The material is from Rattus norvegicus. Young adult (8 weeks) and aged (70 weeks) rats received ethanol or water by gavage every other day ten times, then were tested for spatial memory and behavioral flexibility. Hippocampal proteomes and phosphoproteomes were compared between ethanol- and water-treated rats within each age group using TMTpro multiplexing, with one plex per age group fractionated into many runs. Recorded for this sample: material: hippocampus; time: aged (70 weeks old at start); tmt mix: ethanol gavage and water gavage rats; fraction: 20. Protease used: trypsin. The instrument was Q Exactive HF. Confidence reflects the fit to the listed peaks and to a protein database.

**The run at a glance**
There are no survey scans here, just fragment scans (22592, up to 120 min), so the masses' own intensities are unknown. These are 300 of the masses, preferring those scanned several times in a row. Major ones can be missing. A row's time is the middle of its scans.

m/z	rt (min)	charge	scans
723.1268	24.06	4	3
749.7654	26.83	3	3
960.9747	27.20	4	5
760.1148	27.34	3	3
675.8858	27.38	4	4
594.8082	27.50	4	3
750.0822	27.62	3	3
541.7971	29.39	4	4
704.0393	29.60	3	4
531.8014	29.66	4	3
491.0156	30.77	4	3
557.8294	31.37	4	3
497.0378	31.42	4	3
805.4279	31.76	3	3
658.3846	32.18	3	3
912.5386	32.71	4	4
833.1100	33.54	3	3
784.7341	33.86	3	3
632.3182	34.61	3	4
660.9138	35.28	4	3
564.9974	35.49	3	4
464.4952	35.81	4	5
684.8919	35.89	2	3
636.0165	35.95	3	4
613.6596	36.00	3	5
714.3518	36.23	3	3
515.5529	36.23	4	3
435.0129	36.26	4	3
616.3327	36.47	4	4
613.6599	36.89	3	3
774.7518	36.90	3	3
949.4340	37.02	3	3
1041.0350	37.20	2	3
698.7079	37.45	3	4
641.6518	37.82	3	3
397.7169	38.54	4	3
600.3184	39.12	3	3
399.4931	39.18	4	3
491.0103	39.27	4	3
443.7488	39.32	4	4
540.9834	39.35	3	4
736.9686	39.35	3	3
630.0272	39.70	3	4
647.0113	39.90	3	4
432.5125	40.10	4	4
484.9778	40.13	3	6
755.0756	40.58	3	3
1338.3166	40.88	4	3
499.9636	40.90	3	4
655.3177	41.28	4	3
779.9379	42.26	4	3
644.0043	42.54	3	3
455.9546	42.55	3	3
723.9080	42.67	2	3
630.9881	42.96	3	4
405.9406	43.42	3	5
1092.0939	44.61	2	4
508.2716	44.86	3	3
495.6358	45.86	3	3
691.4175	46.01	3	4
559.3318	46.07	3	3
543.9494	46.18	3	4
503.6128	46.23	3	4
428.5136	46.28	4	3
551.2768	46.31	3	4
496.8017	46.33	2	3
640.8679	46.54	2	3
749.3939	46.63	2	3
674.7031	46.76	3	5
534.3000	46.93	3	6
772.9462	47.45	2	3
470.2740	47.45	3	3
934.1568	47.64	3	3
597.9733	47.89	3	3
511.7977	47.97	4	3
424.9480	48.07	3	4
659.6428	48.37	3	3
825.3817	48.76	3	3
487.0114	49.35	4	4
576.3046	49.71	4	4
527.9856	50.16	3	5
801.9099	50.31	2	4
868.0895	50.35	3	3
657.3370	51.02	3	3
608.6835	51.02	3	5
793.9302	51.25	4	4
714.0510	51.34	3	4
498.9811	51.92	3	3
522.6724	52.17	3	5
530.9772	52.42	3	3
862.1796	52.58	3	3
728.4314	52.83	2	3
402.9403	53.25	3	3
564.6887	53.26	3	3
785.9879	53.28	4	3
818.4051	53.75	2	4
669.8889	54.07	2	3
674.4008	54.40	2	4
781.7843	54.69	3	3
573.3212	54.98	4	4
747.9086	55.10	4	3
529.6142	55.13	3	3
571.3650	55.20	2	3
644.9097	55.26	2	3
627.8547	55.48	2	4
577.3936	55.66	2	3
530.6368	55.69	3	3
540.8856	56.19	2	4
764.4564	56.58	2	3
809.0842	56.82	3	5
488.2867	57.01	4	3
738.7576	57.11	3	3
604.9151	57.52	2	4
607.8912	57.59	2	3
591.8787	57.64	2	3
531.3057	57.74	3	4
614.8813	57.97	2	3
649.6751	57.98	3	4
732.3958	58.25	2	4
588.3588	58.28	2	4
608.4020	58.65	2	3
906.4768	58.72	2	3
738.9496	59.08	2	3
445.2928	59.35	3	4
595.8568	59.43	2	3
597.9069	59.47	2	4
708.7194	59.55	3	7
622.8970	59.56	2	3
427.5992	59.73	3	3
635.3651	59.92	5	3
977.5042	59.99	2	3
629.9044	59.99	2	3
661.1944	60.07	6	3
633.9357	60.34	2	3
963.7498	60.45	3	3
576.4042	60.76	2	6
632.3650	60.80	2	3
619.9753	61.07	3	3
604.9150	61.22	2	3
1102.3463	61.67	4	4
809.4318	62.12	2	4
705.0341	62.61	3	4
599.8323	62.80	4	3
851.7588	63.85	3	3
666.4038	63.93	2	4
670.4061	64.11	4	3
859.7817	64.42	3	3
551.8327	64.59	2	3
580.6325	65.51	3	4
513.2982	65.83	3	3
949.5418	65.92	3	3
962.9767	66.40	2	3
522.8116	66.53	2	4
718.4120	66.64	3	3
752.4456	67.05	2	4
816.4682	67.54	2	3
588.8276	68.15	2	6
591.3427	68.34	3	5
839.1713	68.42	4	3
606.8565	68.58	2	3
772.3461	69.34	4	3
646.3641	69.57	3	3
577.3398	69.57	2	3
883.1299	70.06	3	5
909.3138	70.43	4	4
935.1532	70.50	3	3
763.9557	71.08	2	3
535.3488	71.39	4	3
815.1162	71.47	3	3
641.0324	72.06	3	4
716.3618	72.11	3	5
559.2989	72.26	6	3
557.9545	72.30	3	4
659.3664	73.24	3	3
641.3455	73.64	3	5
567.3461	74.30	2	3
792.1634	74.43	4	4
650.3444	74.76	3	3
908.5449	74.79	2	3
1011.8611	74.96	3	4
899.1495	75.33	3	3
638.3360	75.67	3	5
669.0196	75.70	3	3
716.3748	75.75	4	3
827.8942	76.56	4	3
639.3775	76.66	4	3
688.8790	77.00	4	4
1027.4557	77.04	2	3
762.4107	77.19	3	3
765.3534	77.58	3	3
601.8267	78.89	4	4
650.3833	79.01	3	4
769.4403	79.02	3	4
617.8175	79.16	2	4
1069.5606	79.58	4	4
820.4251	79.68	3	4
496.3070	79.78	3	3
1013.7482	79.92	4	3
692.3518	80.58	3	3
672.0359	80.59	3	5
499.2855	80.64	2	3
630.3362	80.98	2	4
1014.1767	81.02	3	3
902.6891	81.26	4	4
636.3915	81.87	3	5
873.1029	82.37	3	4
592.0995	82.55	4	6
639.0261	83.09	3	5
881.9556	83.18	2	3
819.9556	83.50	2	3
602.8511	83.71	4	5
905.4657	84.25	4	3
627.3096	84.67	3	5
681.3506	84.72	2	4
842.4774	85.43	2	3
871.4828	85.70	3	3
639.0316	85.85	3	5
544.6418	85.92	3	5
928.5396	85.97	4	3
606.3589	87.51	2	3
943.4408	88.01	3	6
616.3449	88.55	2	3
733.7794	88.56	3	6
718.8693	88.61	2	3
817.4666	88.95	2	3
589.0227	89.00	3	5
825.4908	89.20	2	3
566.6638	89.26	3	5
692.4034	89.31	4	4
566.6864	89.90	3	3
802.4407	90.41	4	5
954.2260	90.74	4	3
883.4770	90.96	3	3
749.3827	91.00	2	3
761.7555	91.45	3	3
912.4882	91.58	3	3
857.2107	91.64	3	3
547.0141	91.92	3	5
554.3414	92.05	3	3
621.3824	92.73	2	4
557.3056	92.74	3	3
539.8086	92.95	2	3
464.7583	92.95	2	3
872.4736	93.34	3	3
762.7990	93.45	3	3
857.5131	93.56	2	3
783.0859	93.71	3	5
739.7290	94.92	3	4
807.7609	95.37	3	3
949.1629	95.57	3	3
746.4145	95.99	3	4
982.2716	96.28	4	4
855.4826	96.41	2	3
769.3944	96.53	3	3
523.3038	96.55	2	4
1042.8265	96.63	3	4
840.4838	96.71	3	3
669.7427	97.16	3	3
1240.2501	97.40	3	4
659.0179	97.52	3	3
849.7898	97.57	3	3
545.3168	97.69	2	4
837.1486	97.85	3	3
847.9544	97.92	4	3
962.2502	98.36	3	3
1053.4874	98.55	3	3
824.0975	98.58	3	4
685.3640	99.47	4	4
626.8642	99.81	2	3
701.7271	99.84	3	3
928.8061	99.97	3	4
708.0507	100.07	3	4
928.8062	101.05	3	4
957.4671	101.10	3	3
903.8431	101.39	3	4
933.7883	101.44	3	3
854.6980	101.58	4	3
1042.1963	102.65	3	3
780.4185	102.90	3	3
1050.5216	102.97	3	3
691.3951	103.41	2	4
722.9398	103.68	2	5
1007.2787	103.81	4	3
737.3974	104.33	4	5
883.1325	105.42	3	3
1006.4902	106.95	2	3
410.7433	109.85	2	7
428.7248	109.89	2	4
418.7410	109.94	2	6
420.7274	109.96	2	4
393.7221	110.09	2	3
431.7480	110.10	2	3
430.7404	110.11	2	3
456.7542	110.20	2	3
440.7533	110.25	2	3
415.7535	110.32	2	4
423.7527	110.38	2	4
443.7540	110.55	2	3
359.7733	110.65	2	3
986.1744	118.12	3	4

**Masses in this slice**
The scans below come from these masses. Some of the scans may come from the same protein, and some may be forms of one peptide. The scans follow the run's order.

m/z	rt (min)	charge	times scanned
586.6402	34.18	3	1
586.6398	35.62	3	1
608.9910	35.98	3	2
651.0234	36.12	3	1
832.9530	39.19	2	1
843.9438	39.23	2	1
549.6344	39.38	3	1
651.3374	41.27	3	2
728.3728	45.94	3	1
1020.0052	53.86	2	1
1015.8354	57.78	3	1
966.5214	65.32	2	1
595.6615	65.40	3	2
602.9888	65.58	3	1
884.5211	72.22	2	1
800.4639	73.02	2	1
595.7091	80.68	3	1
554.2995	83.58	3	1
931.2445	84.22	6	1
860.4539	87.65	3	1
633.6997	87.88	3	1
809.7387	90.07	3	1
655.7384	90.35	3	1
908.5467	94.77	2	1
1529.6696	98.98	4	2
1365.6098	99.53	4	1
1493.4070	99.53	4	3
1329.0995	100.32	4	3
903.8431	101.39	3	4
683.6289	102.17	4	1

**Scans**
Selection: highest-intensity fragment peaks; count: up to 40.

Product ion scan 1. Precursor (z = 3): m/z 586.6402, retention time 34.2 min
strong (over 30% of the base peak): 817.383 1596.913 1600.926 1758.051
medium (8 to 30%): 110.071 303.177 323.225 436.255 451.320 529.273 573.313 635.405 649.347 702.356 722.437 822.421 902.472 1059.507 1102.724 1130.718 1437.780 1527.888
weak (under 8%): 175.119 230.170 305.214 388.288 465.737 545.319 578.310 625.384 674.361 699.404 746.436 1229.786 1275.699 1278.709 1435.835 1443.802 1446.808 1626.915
Possible peptides:
#1 (tmtpro)-MHEDIEM(ox)TK(tmtpro) - 0.99
Source protein: Excitatory amino acid transporter 2 (Slc1a2, P31596)
Peak annotations:
imm H: 110.07
tag ion: 305.21
b1+: 436.26
y1+: 451.32
b5++: 465.74
a2+: 545.32
b2+: 573.31
y3-CH4SO+: 635.41
a3+: 674.36
y3+: 699.40
b3+: 702.36
b4+: 817.38
b6+: 1059.51

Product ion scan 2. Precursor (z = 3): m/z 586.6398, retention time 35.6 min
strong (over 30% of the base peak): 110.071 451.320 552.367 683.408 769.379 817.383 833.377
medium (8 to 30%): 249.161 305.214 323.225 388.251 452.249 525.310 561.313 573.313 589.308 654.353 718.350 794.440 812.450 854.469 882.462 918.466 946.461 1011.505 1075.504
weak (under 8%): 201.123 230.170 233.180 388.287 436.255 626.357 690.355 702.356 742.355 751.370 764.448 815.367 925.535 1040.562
Possible peptides:
#1 (tmtpro)-M(ox)HEDIEMTK(tmtpro) - 0.99
Source protein: Excitatory amino acid transporter 2 (Slc1a2, P31596)
Peak annotations:
imm H: 110.07
tag ion: 305.21
y1+: 451.32
b1+: 452.25
b2-CH4SO+: 525.31
y2+: 552.37
a2+: 561.31
b2+: 589.31
b3-CH4SO+: 654.35
y3+: 683.41
a3+: 690.36
b3+: 718.35
b4-CH4SO+: 769.38
y4-H2O+: 794.44
y4+: 812.45
b4-H2O+: 815.37
b4+: 833.38
b5-CH4SO+: 882.46
a5+: 918.47
y5+: 925.54
b5+: 946.46
b6-CH4SO+: 1011.51
y6+: 1040.56
b6+: 1075.50

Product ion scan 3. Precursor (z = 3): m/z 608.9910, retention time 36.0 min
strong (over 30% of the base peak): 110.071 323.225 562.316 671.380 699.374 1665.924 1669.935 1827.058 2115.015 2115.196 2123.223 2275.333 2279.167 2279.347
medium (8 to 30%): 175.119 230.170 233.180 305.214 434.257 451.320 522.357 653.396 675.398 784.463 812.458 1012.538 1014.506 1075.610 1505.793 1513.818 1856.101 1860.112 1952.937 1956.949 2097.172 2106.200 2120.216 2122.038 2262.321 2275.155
Possible peptides:
#1 (tmtpro)-EQHIAEC(cam)MAK(tmtpro) - 0.99
Source protein: Large ribosomal subunit protein mL64 (Gadd45gip1, Q5XJW2)
Peak annotations:
imm H: 110.07
tag ion: 305.21
b1+: 434.26
y1+: 451.32
y2+: 522.36
b2+: 562.32
y3+: 653.40
a3+: 671.38
b3+: 699.37
a4+: 784.46
b4+: 812.46
b6+: 1012.54

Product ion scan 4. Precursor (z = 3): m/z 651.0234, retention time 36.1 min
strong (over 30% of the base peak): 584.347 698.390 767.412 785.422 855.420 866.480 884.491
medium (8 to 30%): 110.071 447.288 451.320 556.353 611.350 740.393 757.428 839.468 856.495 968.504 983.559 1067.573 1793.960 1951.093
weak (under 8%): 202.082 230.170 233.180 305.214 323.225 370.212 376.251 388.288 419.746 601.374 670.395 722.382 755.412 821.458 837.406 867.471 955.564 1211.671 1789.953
Possible peptides:
#1 (tmtpro)-AAHNSVVIDEC(cam)K(tmtpro) - 0.99
Source protein: Excitatory amino acid transporter 2 (Slc1a2, P31596)
Peak annotations:
imm H: 110.07
int NS: 202.08
tag ion: 305.21
b1+: 376.25
b2+: 447.29
y1+: 451.32
a3+: 556.35
b3+: 584.35
y2+: 611.35
a4+: 670.40
b4+: 698.39
y3-H2O+: 722.38
y3+: 740.39
a5+: 757.43
b5-H2O+: 767.41
b5+: 785.42
y4-H2O+: 837.41
y4+: 855.42
a6+: 856.50
b6-H2O+: 866.48
b6-NH3+: 867.47
b6+: 884.49
a7+: 955.56
y5+: 968.50
b7+: 983.56
y6+: 1067.57
b9+: 1211.67

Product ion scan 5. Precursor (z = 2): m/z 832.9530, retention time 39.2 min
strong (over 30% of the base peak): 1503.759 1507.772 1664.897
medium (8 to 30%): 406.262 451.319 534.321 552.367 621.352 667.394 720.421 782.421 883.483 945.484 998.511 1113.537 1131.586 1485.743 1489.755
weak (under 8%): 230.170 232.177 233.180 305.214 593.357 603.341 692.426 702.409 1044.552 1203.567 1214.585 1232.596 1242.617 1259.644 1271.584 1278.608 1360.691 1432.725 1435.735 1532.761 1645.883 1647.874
Possible peptides:
#1 (tmtpro)-TQSVYDDTK(tmtpro) - 0.99
Source protein: Excitatory amino acid transporter 2 (Slc1a2, P31596)
Peak annotations:
tag ion: 305.21
b1+: 406.26
y1+: 451.32
b2+: 534.32
y2+: 552.37
a3+: 593.36
b3-H2O+: 603.34
b3+: 621.35
y3+: 667.39
a4+: 692.43
b4-H2O+: 702.41
b4+: 720.42
y4+: 782.42
b5+: 883.48
y5+: 945.48
b6+: 998.51
y6+: 1044.55
b7+: 1113.54
y7+: 1131.59
b8+: 1214.59
y8-NH3+: 1242.62
y8+: 1259.64
parent+: 1664.90

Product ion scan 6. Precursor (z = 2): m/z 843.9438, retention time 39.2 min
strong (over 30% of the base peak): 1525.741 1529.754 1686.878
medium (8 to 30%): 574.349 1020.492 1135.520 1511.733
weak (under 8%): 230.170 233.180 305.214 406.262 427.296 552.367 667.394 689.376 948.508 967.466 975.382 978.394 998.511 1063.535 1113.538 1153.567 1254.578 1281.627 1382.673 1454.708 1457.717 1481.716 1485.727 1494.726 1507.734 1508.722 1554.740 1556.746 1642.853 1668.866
Possible peptides:
#1 (tmtpro)-TQSVYDDTK(tmtpro) + a sodium ion in place of a proton (+21.982 Da) (site open) - 0.40
#2 something else - 0.60
Source protein: Excitatory amino acid transporter 2 (Slc1a2, P31596), if the peptide is right
Peak annotations:
tag ion: 305.21
b1+: 406.26
y2+: 552.37
y3+: 667.39
y5+: 967.47
b6+: 1020.49
b7+: 1135.52
y7+: 1153.57
y8+: 1281.63
parent+: 1686.88

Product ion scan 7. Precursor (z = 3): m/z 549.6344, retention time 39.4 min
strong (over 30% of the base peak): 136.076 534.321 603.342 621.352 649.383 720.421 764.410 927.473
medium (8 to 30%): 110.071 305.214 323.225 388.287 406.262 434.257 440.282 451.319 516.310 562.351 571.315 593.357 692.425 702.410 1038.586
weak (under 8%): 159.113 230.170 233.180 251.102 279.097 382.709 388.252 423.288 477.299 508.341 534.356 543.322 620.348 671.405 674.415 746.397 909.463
Against scan 5, this peptide measures about 18.01 Da lighter. Shared peaks include that scan's b1+, b2+, b3+, b4+ and y1+. Moved by the same mass: that scan's y2+ to 534.36, y3+ to 649.38, y4+ to 764.41, y5+ to 927.47.
Possible peptides:
#1 (tmtpro)-TQSVYDDT(-h2o)K(tmtpro) - 0.80
#2 (tmtpro)-TQSVYDD(-h2o)TK(tmtpro) - 0.10
The peaks do not settle the modification site.
Source protein: Excitatory amino acid transporter 2 (Slc1a2, P31596)
Peak annotations, taking the likeliest candidate:
imm Y: 136.08
int YD-CO: 251.10
int YD: 279.10
tag ion: 305.21
y4++: 382.71
b1+: 406.26
y1+: 451.32
b2-H2O+: 516.31
b2+: 534.32
y2+: 534.36
a3+: 593.36
b3-H2O+: 603.34
b3+: 621.35
y3+: 649.38
a4+: 692.43
b4-H2O+: 702.41
b4+: 720.42
y4-H2O+: 746.40
y4+: 764.41
y5-H2O+: 909.46
y5+: 927.47

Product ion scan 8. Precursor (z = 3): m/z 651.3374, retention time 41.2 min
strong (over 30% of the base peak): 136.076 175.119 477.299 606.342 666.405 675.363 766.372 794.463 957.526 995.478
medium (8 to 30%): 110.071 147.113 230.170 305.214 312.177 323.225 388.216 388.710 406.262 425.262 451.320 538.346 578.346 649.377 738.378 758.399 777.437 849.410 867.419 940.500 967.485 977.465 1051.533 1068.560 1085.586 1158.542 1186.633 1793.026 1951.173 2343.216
Possible peptides:
#1 (tmtpro)-TAEC(cam)TQYQQILHR - 0.99
Source protein: Calcium-responsive transcription coactivator (Ss18l1, Q91XJ0)
Peak annotations:
imm H: 110.07
imm Y: 136.08
y1+: 175.12
tag ion: 305.21
y2+: 312.18
b1+: 406.26
y3+: 425.26
b2+: 477.30
y4+: 538.35
a3+: 578.35
b3+: 606.34
y5-NH3+: 649.38
y5+: 666.41
a4+: 738.38
b4+: 766.37
y6-NH3+: 777.44
y6+: 794.46
b5-H2O+: 849.41
b5+: 867.42
y7-NH3+: 940.50
y7+: 957.53
a6+: 967.49
b6-H2O+: 977.47
b6+: 995.48
y8-NH3+: 1068.56
y8+: 1085.59
b7+: 1158.54
y9+: 1186.63

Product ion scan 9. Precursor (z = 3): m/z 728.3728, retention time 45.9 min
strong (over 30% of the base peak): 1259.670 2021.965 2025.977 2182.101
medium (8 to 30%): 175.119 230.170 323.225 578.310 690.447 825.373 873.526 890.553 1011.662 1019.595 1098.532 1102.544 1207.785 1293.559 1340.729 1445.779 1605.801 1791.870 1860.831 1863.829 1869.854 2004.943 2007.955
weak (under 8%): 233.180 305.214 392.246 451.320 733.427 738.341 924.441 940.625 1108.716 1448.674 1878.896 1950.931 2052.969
Possible peptides:
#1 (tmtpro)-SADC(cam)SVEE(-h2o)EPWK(tmtpro)R - 0.45
#2 (tmtpro)-SADC(cam)SVE(-h2o)EEPWK(tmtpro)R - 0.45
The peaks do not settle the modification site.
Source protein: Excitatory amino acid transporter 2 (Slc1a2, P31596)
Peak annotations, taking the likeliest candidate:
y1+: 175.12
tag ion: 305.21
b1+: 392.25
b3+: 578.31
b4+: 738.34
b5+: 825.37
y4-NH3+: 873.53
y4+: 890.55
b6+: 924.44
y5+: 1019.60
y7+: 1259.67
b9+: 1293.56
y8-H2O+: 1340.73
y9+: 1445.78
y10+: 1605.80
y12+: 1791.87

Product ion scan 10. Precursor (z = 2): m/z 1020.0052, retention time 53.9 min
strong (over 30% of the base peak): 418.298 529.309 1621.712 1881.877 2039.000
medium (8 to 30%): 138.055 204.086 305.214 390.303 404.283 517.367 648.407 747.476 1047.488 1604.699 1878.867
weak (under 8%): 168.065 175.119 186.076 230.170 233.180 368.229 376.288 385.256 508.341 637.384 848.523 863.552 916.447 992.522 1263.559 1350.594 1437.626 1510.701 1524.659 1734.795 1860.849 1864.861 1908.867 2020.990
Possible peptides:
#1 (tmtpro)-LPSSSSEMGSQDGSPLR - 0.99
Source protein: Glutathione hydrolase 7 (Ggt7, Q99MZ4)
Peak annotations:
y1+: 175.12
tag ion: 305.21
y3-NH3+: 368.23
y3+: 385.26
a1+: 390.30
b1+: 418.30
y5+: 529.31
y9+: 916.45
b7+: 992.52
y10+: 1047.49
y12+: 1263.56
y13+: 1350.59
y14+: 1437.63
b12+: 1510.70
y15+: 1524.66
y16-NH3+: 1604.70
y16+: 1621.71
b15-NH3+: 1734.80
parent+: 2039.00

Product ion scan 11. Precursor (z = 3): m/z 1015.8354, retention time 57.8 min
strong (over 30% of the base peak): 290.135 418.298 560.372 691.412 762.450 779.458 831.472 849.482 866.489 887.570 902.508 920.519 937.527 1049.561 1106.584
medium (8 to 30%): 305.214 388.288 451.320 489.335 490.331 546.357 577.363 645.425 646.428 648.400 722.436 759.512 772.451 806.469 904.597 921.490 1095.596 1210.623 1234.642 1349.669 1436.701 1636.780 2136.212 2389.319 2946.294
Possible peptides:
#1 (tmtpro)-IAAMASAEGQDSAEAQDSAASGK(tmtpro)PSS - 0.99
Source protein: Large ribosomal subunit protein mL64 (Gadd45gip1, Q5XJW2)
Peak annotations:
y3+: 290.14
tag ion: 305.21
b1+: 418.30
b2+: 489.34
int GK(tmtpro): 490.33
b3+: 560.37
int SGK(tmtpro): 577.36
int ASGK(tmtpro): 648.40
b4+: 691.41
y4+: 722.44
b5+: 762.45
y5+: 779.46
b6-H2O+: 831.47
b6+: 849.48
y6+: 866.49
b7-H2O+: 902.51
b7+: 920.52
y7+: 937.53
b8+: 1049.56
y9+: 1095.60
b9+: 1106.58
y10+: 1210.62
b10+: 1234.64
b11+: 1349.67
b12+: 1436.70
b14+: 1636.78

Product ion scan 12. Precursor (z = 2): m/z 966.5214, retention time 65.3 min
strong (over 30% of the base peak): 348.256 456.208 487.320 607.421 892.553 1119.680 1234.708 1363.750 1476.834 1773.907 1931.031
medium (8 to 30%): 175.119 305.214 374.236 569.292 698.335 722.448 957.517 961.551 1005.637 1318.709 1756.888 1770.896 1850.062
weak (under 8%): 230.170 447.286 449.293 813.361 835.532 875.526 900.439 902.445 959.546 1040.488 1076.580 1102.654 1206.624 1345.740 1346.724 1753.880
Possible peptides:
#1 (tmtpro)-C(triox)LEDNLGIDK(tmtpro)R - 0.90
Source protein: Excitatory amino acid transporter 2 (Slc1a2, P31596)
Peak annotations:
y1+: 175.12
tag ion: 305.21
b1+: 456.21
b2+: 569.29
y2+: 607.42
b3+: 698.34
y3+: 722.45
b4+: 813.36
y4+: 835.53
y5-NH3+: 875.53
y5+: 892.55
parent-H2O++: 957.52
y6+: 1005.64
b6+: 1040.49
y7-NH3+: 1102.65
y7+: 1119.68
y8+: 1234.71
y9-H2O+: 1345.74
y9-NH3+: 1346.72
y9+: 1363.75
y10+: 1476.83

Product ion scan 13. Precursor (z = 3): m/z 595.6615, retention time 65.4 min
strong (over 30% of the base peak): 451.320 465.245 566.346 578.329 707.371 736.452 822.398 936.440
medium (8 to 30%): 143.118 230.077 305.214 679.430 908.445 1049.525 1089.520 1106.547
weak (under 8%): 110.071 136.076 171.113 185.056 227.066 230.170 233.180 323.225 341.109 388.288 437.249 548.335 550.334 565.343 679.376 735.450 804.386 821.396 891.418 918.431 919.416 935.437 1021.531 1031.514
Possible peptides:
#1 (tmtpro)-C(cam)LEDNLGIDK(tmtpro) - 0.99
Source protein: Excitatory amino acid transporter 2 (Slc1a2, P31596)
Peak annotations:
int LG-CO: 143.12
int LG: 171.11
int DN: 230.08
tag ion: 305.21
a1+: 437.25
y1+: 451.32
b1+: 465.25
y2-H2O+: 548.34
a2+: 550.33
y2+: 566.35
b2+: 578.33
a3+: 679.38
y3+: 679.43
b3+: 707.37
y4+: 736.45
b4-H2O+: 804.39
b4+: 822.40
a5+: 908.45
b5-H2O+: 918.43
b5-NH3+: 919.42
b5+: 936.44
a6+: 1021.53
b6-H2O+: 1031.51
b6+: 1049.53
b7-NH3+: 1089.52
b7+: 1106.55

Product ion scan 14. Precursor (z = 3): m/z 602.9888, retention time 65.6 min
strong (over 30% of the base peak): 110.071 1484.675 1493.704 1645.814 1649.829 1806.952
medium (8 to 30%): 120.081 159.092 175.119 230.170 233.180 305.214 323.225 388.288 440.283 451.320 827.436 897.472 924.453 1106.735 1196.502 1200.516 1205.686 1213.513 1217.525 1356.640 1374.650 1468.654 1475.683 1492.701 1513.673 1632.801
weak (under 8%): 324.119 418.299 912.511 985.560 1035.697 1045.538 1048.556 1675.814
Possible peptides: unknown

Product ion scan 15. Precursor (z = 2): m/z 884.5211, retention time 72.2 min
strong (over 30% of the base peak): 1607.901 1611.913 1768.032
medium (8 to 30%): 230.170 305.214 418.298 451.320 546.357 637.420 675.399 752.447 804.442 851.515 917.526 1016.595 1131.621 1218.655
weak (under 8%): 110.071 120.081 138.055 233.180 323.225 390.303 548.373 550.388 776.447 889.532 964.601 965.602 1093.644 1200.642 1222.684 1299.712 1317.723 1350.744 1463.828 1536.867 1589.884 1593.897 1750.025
Possible peptides:
#1 (tmtpro)-LQEEIVN(deam)SVK(tmtpro) - 0.99
Source protein: Iron-sulfur clusters transporter ABCB7, mitochondrial (Abcb7, Q704E8)
Peak annotations:
tag ion: 305.21
a1+: 390.30
b1+: 418.30
y1+: 451.32
b2+: 546.36
y2+: 550.39
y3+: 637.42
b3+: 675.40
y4+: 752.45
a4+: 776.45
b4+: 804.44
y5+: 851.52
a5+: 889.53
b5+: 917.53
y6+: 964.60
y6+ isotope: 965.60
b6+: 1016.60
y7+: 1093.64
b7+: 1131.62
b8-H2O+: 1200.64
b8+: 1218.66
y8+: 1222.68
b9-H2O+: 1299.71
b9+: 1317.72
y9+: 1350.74
parent+: 1768.03

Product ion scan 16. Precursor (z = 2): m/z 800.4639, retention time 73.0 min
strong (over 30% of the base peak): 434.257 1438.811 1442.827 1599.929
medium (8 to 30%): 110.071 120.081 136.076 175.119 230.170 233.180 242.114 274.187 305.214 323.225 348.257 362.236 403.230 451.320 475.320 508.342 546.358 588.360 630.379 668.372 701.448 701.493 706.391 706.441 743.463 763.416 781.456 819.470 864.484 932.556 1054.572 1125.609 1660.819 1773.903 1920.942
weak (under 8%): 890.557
Possible peptides:
#1 (tmtpro)-GIAC(cam)LIC(cam)GK(tmtpro) - 0.99
Source protein: Excitatory amino acid transporter 2 (Slc1a2, P31596)
Peak annotations:
tag ion: 305.21
b1+: 362.24
y1+: 451.32
b2+: 475.32
y2+: 508.34
b3+: 546.36
y3+: 668.37
b4+: 706.39
y4+: 781.46
b5+: 819.47
b6+: 932.56
y6+: 1054.57
y7+: 1125.61
parent+: 1599.93

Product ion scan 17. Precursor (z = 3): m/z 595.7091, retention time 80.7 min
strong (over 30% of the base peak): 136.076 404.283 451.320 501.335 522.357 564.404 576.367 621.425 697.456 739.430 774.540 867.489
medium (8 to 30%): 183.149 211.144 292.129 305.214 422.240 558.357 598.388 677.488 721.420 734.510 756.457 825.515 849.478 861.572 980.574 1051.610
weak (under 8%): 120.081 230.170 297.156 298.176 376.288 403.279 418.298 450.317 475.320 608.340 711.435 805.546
Possible peptides:
#1 (tmtpro)-IGTYQLAIVAK(tmtpro) - 0.99
Source protein: Methylthioribose-1-phosphate isomerase (Mri1, Q5HZE4)
Peak annotations:
imm Y: 136.08
int YQ: 292.13
tag ion: 305.21
y5++: 403.28
b1+: 418.30
y1+: 451.32
b2+: 475.32
y2+: 522.36
b3-H2O+: 558.36
b3+: 576.37
y3+: 621.43
a4+: 711.44
b4-H2O+: 721.42
y4+: 734.51
b4+: 739.43
y5+: 805.55
b5-H2O+: 849.48
b5+: 867.49
b6+: 980.57
b7+: 1051.61

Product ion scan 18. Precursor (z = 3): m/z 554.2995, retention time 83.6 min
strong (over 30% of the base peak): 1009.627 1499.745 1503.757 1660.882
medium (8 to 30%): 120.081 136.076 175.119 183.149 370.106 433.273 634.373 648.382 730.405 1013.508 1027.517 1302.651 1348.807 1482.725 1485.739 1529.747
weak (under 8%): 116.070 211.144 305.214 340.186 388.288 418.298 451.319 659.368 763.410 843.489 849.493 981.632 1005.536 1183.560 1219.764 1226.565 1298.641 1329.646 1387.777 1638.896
Possible peptides:
#1 (tmtpro)-ISEIEDAAFLAR + a sodium ion in place of a proton (+21.982 Da) (site open) - 0.90
Source protein: Erlin-1 (Erlin1, B1WBY7)
Peak annotations:
imm F: 120.08
y1+: 175.12
tag ion: 305.21
b1+: 418.30
b3+: 634.37
y6+: 648.38
y7+: 763.41
b6+: 1013.51
y9+: 1027.52
y11-NH3+: 1226.57
b9+: 1302.65
parent+: 1660.88

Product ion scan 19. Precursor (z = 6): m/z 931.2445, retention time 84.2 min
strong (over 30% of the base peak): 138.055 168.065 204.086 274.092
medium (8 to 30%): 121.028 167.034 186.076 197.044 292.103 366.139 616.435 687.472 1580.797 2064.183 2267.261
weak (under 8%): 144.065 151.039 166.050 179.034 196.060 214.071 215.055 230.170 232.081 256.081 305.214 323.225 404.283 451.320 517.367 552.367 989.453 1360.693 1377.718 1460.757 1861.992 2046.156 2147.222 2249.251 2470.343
Possible peptides:
#1 (tmtpro)-VLVAPPSEEANTTK(tmtpro), glycosylated (about 3518 Da of glycan, composition uncertain) - 0.90
Source protein: Excitatory amino acid transporter 2 (Slc1a2, P31596)
Peak annotations:
HexNAc fragment oxonium: 138.06
HexNAc fragment oxonium: 144.07
HexNAc-2H2O oxonium: 168.07
HexNAc-H2O oxonium: 186.08
HexNAc oxonium: 204.09
NeuAc-H2O oxonium: 274.09
NeuAc oxonium: 292.10
tag ion: 305.21
HexHexNAc oxonium: 366.14
b1+: 404.28
y1+: 451.32
b2+: 517.37
y2+: 552.37
b3+: 616.44
b4+: 687.47
y10-NH3+: 1360.69
y10+: 1377.72
Y0+: 2064.18
Y1+: 2267.26
Y2+: 2470.34

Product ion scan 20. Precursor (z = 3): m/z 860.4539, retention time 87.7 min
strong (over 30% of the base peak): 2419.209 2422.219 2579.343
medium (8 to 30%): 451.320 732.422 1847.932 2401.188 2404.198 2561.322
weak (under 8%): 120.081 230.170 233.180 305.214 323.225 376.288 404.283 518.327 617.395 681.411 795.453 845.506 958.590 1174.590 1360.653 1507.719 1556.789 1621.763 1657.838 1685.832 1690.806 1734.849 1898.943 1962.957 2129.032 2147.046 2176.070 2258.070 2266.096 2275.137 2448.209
Possible peptides:
#1 (tmtpro)-VNVDIINFGEEEVNTEK(tmtpro) with a sodium ion in place of a proton (+21.982 Da) (unlocalised) - 0.90
Source protein: 26S proteasome non-ATPase regulatory subunit 4 (Psmd4, A6K2U1)
Peak annotations:
imm F: 120.08
tag ion: 305.21
a1+: 376.29
b1+: 404.28
y1+: 451.32
b2+: 518.33
b3+: 617.40
y3+: 681.41
b4+: 732.42
y4+: 795.45
b5+: 845.51
b6+: 958.59
y9+: 1360.65
y10+: 1507.72
b11+: 1556.79
y11+: 1621.76
a12+: 1657.84
b12+: 1685.83
y12+: 1734.85
y13+: 1847.93
b14+: 1898.94
y14+: 1962.96
b16+: 2129.03
y16+: 2176.07
parent+: 2579.34

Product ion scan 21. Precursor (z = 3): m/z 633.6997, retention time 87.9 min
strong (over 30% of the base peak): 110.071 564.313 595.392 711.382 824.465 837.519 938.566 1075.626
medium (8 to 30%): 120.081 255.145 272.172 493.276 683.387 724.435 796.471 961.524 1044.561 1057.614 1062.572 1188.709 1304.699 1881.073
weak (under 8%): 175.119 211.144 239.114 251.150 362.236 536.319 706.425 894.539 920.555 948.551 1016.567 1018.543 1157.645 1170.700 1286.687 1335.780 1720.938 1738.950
Possible peptides:
#1 (tmtpro)-GMAFLHTLEPLIPR - 0.99
Source protein: Scaffold protein ILK (Ilk, Q99J82)
Peak annotations:
imm H: 110.07
imm F: 120.08
y1+: 175.12
int PL: 211.14
int HT: 239.11
int LH: 251.15
y2-NH3+: 255.15
y2+: 272.17
b1+: 362.24
b2+: 493.28
a3+: 536.32
b3+: 564.31
y5+: 595.39
a4+: 683.39
y6-H2O+: 706.43
b4+: 711.38
y6+: 724.44
a5+: 796.47
b5+: 824.47
y7+: 837.52
y8-H2O+: 920.56
y8+: 938.57
b6+: 961.52
b7-H2O+: 1044.56
y9-H2O+: 1057.61
b7+: 1062.57
y9+: 1075.63
b8-H2O+: 1157.65
y10-H2O+: 1170.70
y10+: 1188.71
b9-H2O+: 1286.69
b9+: 1304.70
y11+: 1335.78

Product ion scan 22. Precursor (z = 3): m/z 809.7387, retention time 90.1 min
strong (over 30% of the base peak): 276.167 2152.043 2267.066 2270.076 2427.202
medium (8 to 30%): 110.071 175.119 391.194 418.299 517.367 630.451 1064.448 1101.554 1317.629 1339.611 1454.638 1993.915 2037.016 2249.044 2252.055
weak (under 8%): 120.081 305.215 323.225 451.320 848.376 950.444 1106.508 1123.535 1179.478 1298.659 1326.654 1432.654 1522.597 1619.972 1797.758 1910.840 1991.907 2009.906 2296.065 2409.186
Possible peptides:
#1 (tmtpro)-LVLPMDDSEPALNSLDDTR and a sodium ion in place of a proton (+21.982 Da), position not fixed by the fragments - 0.90
Source protein: Sodium/hydrogen exchanger 6 (Slc9a6, D3ZJ86)
Peak annotations:
y1+: 175.12
y2+: 276.17
tag ion: 305.22
y3+: 391.19
b1+: 418.30
b2+: 517.37
b3+: 630.45
y10+: 1101.55
a9+: 1298.66
y12+: 1317.63
b9+: 1326.65
y13+: 1454.64
y16+: 1797.76
y17+: 1910.84
y18-H2O+: 1991.91
y18+: 2009.91
b16+: 2037.02
b17+: 2152.04
parent+: 2427.20

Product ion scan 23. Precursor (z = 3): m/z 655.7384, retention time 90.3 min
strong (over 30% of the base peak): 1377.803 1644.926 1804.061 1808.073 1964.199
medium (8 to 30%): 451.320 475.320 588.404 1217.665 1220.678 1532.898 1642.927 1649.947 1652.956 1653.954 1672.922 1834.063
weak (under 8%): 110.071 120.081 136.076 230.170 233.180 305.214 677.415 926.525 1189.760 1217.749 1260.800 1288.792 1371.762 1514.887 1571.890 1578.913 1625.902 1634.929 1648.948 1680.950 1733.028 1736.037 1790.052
Possible peptides: unknown

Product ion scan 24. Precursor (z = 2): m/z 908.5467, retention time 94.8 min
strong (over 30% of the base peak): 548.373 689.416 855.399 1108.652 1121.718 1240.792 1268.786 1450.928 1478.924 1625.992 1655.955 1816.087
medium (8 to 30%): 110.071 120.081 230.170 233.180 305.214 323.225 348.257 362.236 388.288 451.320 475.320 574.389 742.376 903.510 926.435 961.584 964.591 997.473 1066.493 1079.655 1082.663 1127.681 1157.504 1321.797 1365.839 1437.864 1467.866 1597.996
Possible peptides:
#1 (tmtpro)-GLVDK(tmtpro)FPLFTA - 0.99
Source protein: Glycerol-3-phosphate dehydrogenase [NAD(+)], cytoplasmic (Gpd1, O35077)
Peak annotations:
imm F: 120.08
tag ion: 305.21
b1+: 362.24
b2+: 475.32
b3+: 574.39
b4+: 689.42
b5+: 1121.72
y7+: 1127.68
a6+: 1240.79
b6+: 1268.79
b7+: 1365.84
a8+: 1450.93
b8+: 1478.92
a9+: 1598.00
b9+: 1625.99
parent+: 1816.09

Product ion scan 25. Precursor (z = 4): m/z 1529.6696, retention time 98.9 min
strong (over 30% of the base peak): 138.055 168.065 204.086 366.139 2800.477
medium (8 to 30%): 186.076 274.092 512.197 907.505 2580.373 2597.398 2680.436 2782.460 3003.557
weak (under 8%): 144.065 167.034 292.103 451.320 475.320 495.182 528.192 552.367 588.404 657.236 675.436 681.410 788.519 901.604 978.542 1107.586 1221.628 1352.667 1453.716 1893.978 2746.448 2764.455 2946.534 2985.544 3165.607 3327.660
Possible peptides:
#1 (tmtpro)-AVISLLNETMNEAPEETK(tmtpro) with an N-glycan of about 3518 Da, composition not settled - 0.90
Source protein: Excitatory amino acid transporter 2 (Slc1a2, P31596)
Peak annotations:
HexNAc fragment oxonium: 138.06
HexNAc fragment oxonium: 144.07
HexNAc-2H2O oxonium: 168.07
HexNAc-H2O oxonium: 186.08
HexNAc oxonium: 204.09
NeuAc-H2O oxonium: 274.09
NeuAc oxonium: 292.10
HexHexNAc oxonium: 366.14
y1+: 451.32
b2+: 475.32
HexHexNAcFuc oxonium: 512.20
Hex2HexNAc oxonium: 528.19
y2+: 552.37
b3+: 588.40
HexHexNAcNeuAc oxonium: 657.24
b4+: 675.44
y3+: 681.41
b5+: 788.52
b6+: 901.60
y5+: 907.51
y6+: 978.54
y7+: 1107.59
y8+: 1221.63
y9+: 1352.67
y10+: 1453.72
Y0+: 2597.40
Y1+: 2800.48
Y1+Fuc+: 2946.53
Y2+: 3003.56
Y3+: 3165.61
Y4+: 3327.66

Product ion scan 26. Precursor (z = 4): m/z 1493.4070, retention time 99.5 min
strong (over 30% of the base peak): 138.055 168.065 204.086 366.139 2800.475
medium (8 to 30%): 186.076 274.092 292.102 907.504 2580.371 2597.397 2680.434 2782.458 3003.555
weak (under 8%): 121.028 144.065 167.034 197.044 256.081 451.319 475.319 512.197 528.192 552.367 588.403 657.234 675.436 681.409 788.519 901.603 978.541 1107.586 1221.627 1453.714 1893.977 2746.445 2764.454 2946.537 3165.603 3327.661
Possible peptides:
#1 (tmtpro)-AVISLLN(HexNAc6Hex7Fuc1NeuAc3)ETMNEAPEETK(tmtpro) as its M+1 isotope - 0.90
Source protein: Excitatory amino acid transporter 2 (Slc1a2, P31596)
Peak annotations:
HexNAc fragment oxonium: 138.06
HexNAc fragment oxonium: 144.07
HexNAc-2H2O oxonium: 168.07
HexNAc-H2O oxonium: 186.08
HexNAc oxonium: 204.09
NeuAc-H2O oxonium: 274.09
NeuAc oxonium: 292.10
HexHexNAc oxonium: 366.14
y1+: 451.32
b2+: 475.32
HexHexNAcFuc oxonium: 512.20
Hex2HexNAc oxonium: 528.19
y2+: 552.37
b3+: 588.40
HexHexNAcNeuAc oxonium: 657.23
b4+: 675.44
y3+: 681.41
b5+: 788.52
b6+: 901.60
y5+: 907.50
y6+: 978.54
y7+: 1107.59
y8+: 1221.63
y10+: 1453.71
Y0+: 2597.40
Y1+: 2800.48
Y1+Fuc+: 2946.54
Y2+: 3003.56
Y3+: 3165.60
Y4+: 3327.66

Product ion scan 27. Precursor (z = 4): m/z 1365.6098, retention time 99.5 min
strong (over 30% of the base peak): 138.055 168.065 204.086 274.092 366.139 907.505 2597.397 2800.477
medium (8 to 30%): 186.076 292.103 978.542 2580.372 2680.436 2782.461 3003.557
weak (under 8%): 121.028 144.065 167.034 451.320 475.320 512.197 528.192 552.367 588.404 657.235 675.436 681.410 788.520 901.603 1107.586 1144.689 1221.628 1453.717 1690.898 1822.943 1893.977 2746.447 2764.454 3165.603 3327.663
Possible peptides:
#1 (tmtpro)-AVISLLNETMNEAPEETK(tmtpro) plus an N-glycan near 2862 Da; its composition is open - 0.90
Source protein: Excitatory amino acid transporter 2 (Slc1a2, P31596)
Peak annotations:
HexNAc fragment oxonium: 138.06
HexNAc fragment oxonium: 144.07
HexNAc-2H2O oxonium: 168.07
HexNAc-H2O oxonium: 186.08
HexNAc oxonium: 204.09
NeuAc-H2O oxonium: 274.09
NeuAc oxonium: 292.10
HexHexNAc oxonium: 366.14
y1+: 451.32
b2+: 475.32
HexHexNAcFuc oxonium: 512.20
Hex2HexNAc oxonium: 528.19
y2+: 552.37
b3+: 588.40
HexHexNAcNeuAc oxonium: 657.24
b4+: 675.44
y3+: 681.41
b5+: 788.52
b6+: 901.60
y5+: 907.51
y6+: 978.54
y7+: 1107.59
b8+: 1144.69
y8+: 1221.63
y10+: 1453.72
b13+: 1690.90
Y0+: 2597.40
Y1+: 2800.48
Y2+: 3003.56
Y3+: 3165.60
Y4+: 3327.66

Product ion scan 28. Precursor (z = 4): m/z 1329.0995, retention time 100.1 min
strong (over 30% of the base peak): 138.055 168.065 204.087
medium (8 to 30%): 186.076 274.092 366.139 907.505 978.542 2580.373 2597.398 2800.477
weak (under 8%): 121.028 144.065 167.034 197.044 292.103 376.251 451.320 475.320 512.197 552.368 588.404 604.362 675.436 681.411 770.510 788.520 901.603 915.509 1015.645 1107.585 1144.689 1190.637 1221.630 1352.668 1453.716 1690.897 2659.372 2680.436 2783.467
Possible peptides:
#1 (tmtpro)-AVISLLN(HexNAc5Hex6Fuc1NeuAc2)ETMNEAPEETK(tmtpro) - 0.90
Source protein: Excitatory amino acid transporter 2 (Slc1a2, P31596)
Peak annotations:
HexNAc fragment oxonium: 138.06
HexNAc fragment oxonium: 144.07
HexNAc-2H2O oxonium: 168.07
HexNAc-H2O oxonium: 186.08
HexNAc oxonium: 204.09
NeuAc-H2O oxonium: 274.09
NeuAc oxonium: 292.10
HexHexNAc oxonium: 366.14
b1+: 376.25
y1+: 451.32
b2+: 475.32
HexHexNAcFuc oxonium: 512.20
y2+: 552.37
b3+: 588.40
b4+: 675.44
y3+: 681.41
b5-H2O+: 770.51
b5+: 788.52
b6+: 901.60
y5+: 907.51
y6+: 978.54
b7+: 1015.65
y7+: 1107.59
b8+: 1144.69
y8+: 1221.63
y9+: 1352.67
y10+: 1453.72
b13+: 1690.90
Y0+: 2597.40
Y1+: 2800.48

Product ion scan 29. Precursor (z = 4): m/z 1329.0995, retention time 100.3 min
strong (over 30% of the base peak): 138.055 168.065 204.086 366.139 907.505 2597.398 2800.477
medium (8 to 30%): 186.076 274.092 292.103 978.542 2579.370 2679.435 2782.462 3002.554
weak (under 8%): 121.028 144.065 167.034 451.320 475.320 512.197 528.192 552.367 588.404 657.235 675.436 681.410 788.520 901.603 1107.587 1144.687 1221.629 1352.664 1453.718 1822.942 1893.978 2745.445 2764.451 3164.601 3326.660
Possible peptides:
#1 (tmtpro)-AVISLLN(HexNAc5Hex6Fuc1NeuAc2)ETMNEAPEETK(tmtpro) - 0.90
Source protein: Excitatory amino acid transporter 2 (Slc1a2, P31596)
Peak annotations:
HexNAc fragment oxonium: 138.06
HexNAc fragment oxonium: 144.07
HexNAc-2H2O oxonium: 168.07
HexNAc-H2O oxonium: 186.08
HexNAc oxonium: 204.09
NeuAc-H2O oxonium: 274.09
NeuAc oxonium: 292.10
HexHexNAc oxonium: 366.14
y1+: 451.32
b2+: 475.32
HexHexNAcFuc oxonium: 512.20
Hex2HexNAc oxonium: 528.19
y2+: 552.37
b3+: 588.40
HexHexNAcNeuAc oxonium: 657.24
b4+: 675.44
y3+: 681.41
b5+: 788.52
b6+: 901.60
y5+: 907.51
y6+: 978.54
y7+: 1107.59
b8+: 1144.69
y8+: 1221.63
y9+: 1352.66
y10+: 1453.72
Y0+: 2597.40
Y1+: 2800.48

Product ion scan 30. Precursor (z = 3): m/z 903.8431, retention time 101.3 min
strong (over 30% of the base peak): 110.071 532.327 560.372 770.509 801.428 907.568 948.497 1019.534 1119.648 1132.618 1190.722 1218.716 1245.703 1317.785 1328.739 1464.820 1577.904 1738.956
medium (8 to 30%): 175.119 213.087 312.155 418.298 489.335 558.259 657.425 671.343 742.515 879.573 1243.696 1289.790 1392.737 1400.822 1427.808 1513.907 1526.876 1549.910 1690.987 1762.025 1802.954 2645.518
Possible peptides:
#1 (tmtpro)-LAAPIHPDVVM(ox)LIAFPGDILMR - 0.99
Source protein: Excitatory amino acid transporter 2 (Slc1a2, P31596)
Peak annotations:
imm H: 110.07
y1+: 175.12
int PD: 213.09
int PDV: 312.16
b1+: 418.30
b2+: 489.34
y4+: 532.33
int PDVVM(ox): 558.26
b3+: 560.37
b4+: 657.43
int PDVVM(ox)L: 671.34
a5+: 742.52
b5+: 770.51
y7+: 801.43
a6+: 879.57
b6+: 907.57
y8+: 948.50
y9+: 1019.53
b8+: 1119.65
y10+: 1132.62
a9+: 1190.72
b9+: 1218.72
y11+: 1245.70
a10+: 1289.79
b10+: 1317.79
y12-CH4SO+: 1328.74
y12+: 1392.74
b11-CH4SO+: 1400.82
y13-CH4SO+: 1427.81
b11+: 1464.82
b12-CH4SO+: 1513.91
y14-CH4SO+: 1526.88
a12+: 1549.91
b12+: 1577.90
b13+: 1690.99
y16-CH4SO+: 1738.96
b14+: 1762.03
y16+: 1802.95

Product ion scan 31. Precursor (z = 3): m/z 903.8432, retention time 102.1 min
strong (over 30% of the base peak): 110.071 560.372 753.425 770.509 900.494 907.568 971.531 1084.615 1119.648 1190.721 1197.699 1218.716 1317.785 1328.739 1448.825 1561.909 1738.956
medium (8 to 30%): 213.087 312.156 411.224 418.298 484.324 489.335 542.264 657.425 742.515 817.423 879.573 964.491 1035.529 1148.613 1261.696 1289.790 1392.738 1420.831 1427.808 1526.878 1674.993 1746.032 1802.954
The same precursor as scan 30. A modification may sit on another residue here, which would move the fragments between the two sites. Recurring here: scan 30's b4+, b5+, b6+, b8+, b9+, b10+, y12+ and y16+.
Possible peptides:
#1 (tmtpro)-LAAPIHPDVVMLIAFPGDILM(ox)R - 0.99
Source protein: Excitatory amino acid transporter 2 (Slc1a2, P31596)
Peak annotations:
imm H: 110.07
int PD: 213.09
int PDV: 312.16
int PDVV: 411.22
b1+: 418.30
y4-CH4SO+: 484.32
b2+: 489.34
int PDVVM: 542.26
b3+: 560.37
b4+: 657.43
a5+: 742.52
y7-CH4SO+: 753.43
b5+: 770.51
y7+: 817.42
a6+: 879.57
y8-CH4SO+: 900.49
b6+: 907.57
y8+: 964.49
y9-CH4SO+: 971.53
y9+: 1035.53
y10-CH4SO+: 1084.62
b8+: 1119.65
y10+: 1148.61
a9+: 1190.72
y11-CH4SO+: 1197.70
b9+: 1218.72
y11+: 1261.70
a10+: 1289.79
b10+: 1317.79
y12-CH4SO+: 1328.74
y12+: 1392.74
a11+: 1420.83
y13-CH4SO+: 1427.81
b11+: 1448.83
y14-CH4SO+: 1526.88
b12+: 1561.91
b13+: 1674.99
y16-CH4SO+: 1738.96
b14+: 1746.03
y16+: 1802.95

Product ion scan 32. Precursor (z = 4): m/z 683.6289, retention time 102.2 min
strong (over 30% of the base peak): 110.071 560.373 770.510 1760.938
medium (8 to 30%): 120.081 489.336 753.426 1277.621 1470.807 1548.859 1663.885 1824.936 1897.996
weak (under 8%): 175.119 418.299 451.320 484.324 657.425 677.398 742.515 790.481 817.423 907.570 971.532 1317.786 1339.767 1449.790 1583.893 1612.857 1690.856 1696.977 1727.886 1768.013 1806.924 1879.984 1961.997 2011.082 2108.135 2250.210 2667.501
Possible peptides:
#1 (tmtpro)-LAAPIHPDVVMLIAFPGDILM(ox)R with a sodium ion in place of a proton (+21.982 Da) (unlocalised) - 0.50
#2 (tmtpro)-LAAPIHPDVVMLIAFP(ox)GDILMR, carrying a sodium ion in place of a proton (+21.982 Da) at an undetermined site - 0.40
The peaks do not settle the modification site.
Source protein: Excitatory amino acid transporter 2 (Slc1a2, P31596)
Peak annotations, taking the likeliest candidate:
imm H: 110.07
imm F: 120.08
y1+: 175.12
b1+: 418.30
y4-CH4SO+: 484.32
b2+: 489.34
b3+: 560.37
b4+: 657.43
a5+: 742.52
y7-CH4SO+: 753.43
b5+: 770.51
y7+: 817.42
b6+: 907.57
y9-CH4SO+: 971.53
b10+: 1339.77
b11+: 1470.81
b12+: 1583.89
y15-CH4SO+: 1663.89
b13+: 1696.98
y15+: 1727.89
y16-CH4SO+: 1760.94
b14+: 1768.01
y16-H2O+: 1806.92
y16+: 1824.94
y17-CH4SO+: 1898.00
y17+: 1962.00
y18-CH4SO+: 2011.08
y19-CH4SO+: 2108.14
y21-CH4SO+: 2250.21

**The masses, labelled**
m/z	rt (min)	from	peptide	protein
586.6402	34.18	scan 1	(tmtpro)-MHEDIEM(ox)TK(tmtpro)	Slc1a2
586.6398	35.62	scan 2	(tmtpro)-M(ox)HEDIEMTK(tmtpro)	Slc1a2
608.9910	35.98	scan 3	(tmtpro)-EQHIAEC(cam)MAK(tmtpro)	Gadd45gip1
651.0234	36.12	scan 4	(tmtpro)-AAHNSVVIDEC(cam)K(tmtpro)	Slc1a2
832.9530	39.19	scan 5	(tmtpro)-TQSVYDDTK(tmtpro)	Slc1a2
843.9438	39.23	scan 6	(tmtpro)-TQSVYDDTK(tmtpro), carrying a sodium ion in place of a proton (+21.982 Da) at an undetermined site (only a guess)	Slc1a2, if the peptide is right
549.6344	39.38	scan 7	(tmtpro)-TQSVYDDT(-h2o)K(tmtpro) (site uncertain)	Slc1a2
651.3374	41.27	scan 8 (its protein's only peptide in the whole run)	(tmtpro)-TAEC(cam)TQYQQILHR	Ss18l1 (rests on one peptide)
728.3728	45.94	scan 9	(tmtpro)-SADC(cam)SVEE(-h2o)EPWK(tmtpro)R (site uncertain)	Slc1a2
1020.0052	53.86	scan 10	(tmtpro)-LPSSSSEMGSQDGSPLR	Ggt7
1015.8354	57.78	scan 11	(tmtpro)-IAAMASAEGQDSAEAQDSAASGK(tmtpro)PSS	Gadd45gip1
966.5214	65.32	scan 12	(tmtpro)-C(triox)LEDNLGIDK(tmtpro)R	Slc1a2
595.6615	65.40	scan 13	(tmtpro)-C(cam)LEDNLGIDK(tmtpro)	Slc1a2
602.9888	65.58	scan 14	no label	-
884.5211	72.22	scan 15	(tmtpro)-LQEEIVN(deam)SVK(tmtpro)	Abcb7
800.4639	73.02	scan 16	(tmtpro)-GIAC(cam)LIC(cam)GK(tmtpro)	Slc1a2
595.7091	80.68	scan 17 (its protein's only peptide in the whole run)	(tmtpro)-IGTYQLAIVAK(tmtpro)	Mri1 (rests on one peptide)
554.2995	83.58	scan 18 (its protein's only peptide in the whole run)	(tmtpro)-ISEIEDAAFLAR with a sodium ion in place of a proton (+21.982 Da) (unlocalised)	Erlin1 (rests on one peptide)
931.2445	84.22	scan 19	(tmtpro)-VLVAPPSEEANTTK(tmtpro) plus an N-glycan near 3518 Da; its composition is open	Slc1a2
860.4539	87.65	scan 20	(tmtpro)-VNVDIINFGEEEVNTEK(tmtpro) and a sodium ion in place of a proton (+21.982 Da), position not fixed by the fragments	Psmd4
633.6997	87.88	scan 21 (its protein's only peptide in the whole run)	(tmtpro)-GMAFLHTLEPLIPR	Ilk (rests on one peptide)
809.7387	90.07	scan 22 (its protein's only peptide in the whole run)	(tmtpro)-LVLPMDDSEPALNSLDDTR + a sodium ion in place of a proton (+21.982 Da) (site open)	Slc9a6 (rests on one peptide)
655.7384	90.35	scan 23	no label	-
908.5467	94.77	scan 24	(tmtpro)-GLVDK(tmtpro)FPLFTA	Gpd1
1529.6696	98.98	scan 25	(tmtpro)-AVISLLNETMNEAPEETK(tmtpro), glycosylated (about 3518 Da of glycan, composition uncertain)	Slc1a2
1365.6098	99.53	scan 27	(tmtpro)-AVISLLNETMNEAPEETK(tmtpro), glycosylated (about 2862 Da of glycan, composition uncertain)	Slc1a2
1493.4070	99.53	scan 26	(tmtpro)-AVISLLN(HexNAc6Hex7Fuc1NeuAc3)ETMNEAPEETK(tmtpro) as its M+1 isotope	Slc1a2
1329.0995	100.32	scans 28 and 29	(tmtpro)-AVISLLN(HexNAc5Hex6Fuc1NeuAc2)ETMNEAPEETK(tmtpro)	Slc1a2
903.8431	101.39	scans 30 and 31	(tmtpro)-LAAPIHPDVVM(ox)LIAFPGDILMR	Slc1a2
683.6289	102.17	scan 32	(tmtpro)-LAAPIHPDVVMLIAFPGDILM(ox)R and a sodium ion in place of a proton (+21.982 Da), position not fixed by the fragments (site uncertain)	Slc1a2

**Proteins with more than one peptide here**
- Scans 1, 2, 4, 5, 7, 9, 12, 13, 16, 19, 25, 26, 27, 28, 29, 30, 31 and 32: 10 peptides of Excitatory amino acid transporter 2 (Slc1a2, P31596). These scans cover residues 66-87, 195-226, 290-298, 373-383, 509-526, 539-550 and 559-571 of its 573 residues. Scan 6 may belong here too.
- Scans 3 and 11: 2 peptides of Large ribosomal subunit protein mL64 (Gadd45gip1, Q5XJW2). These scans cover residues 118-127 and 203-228 of its 228 residues.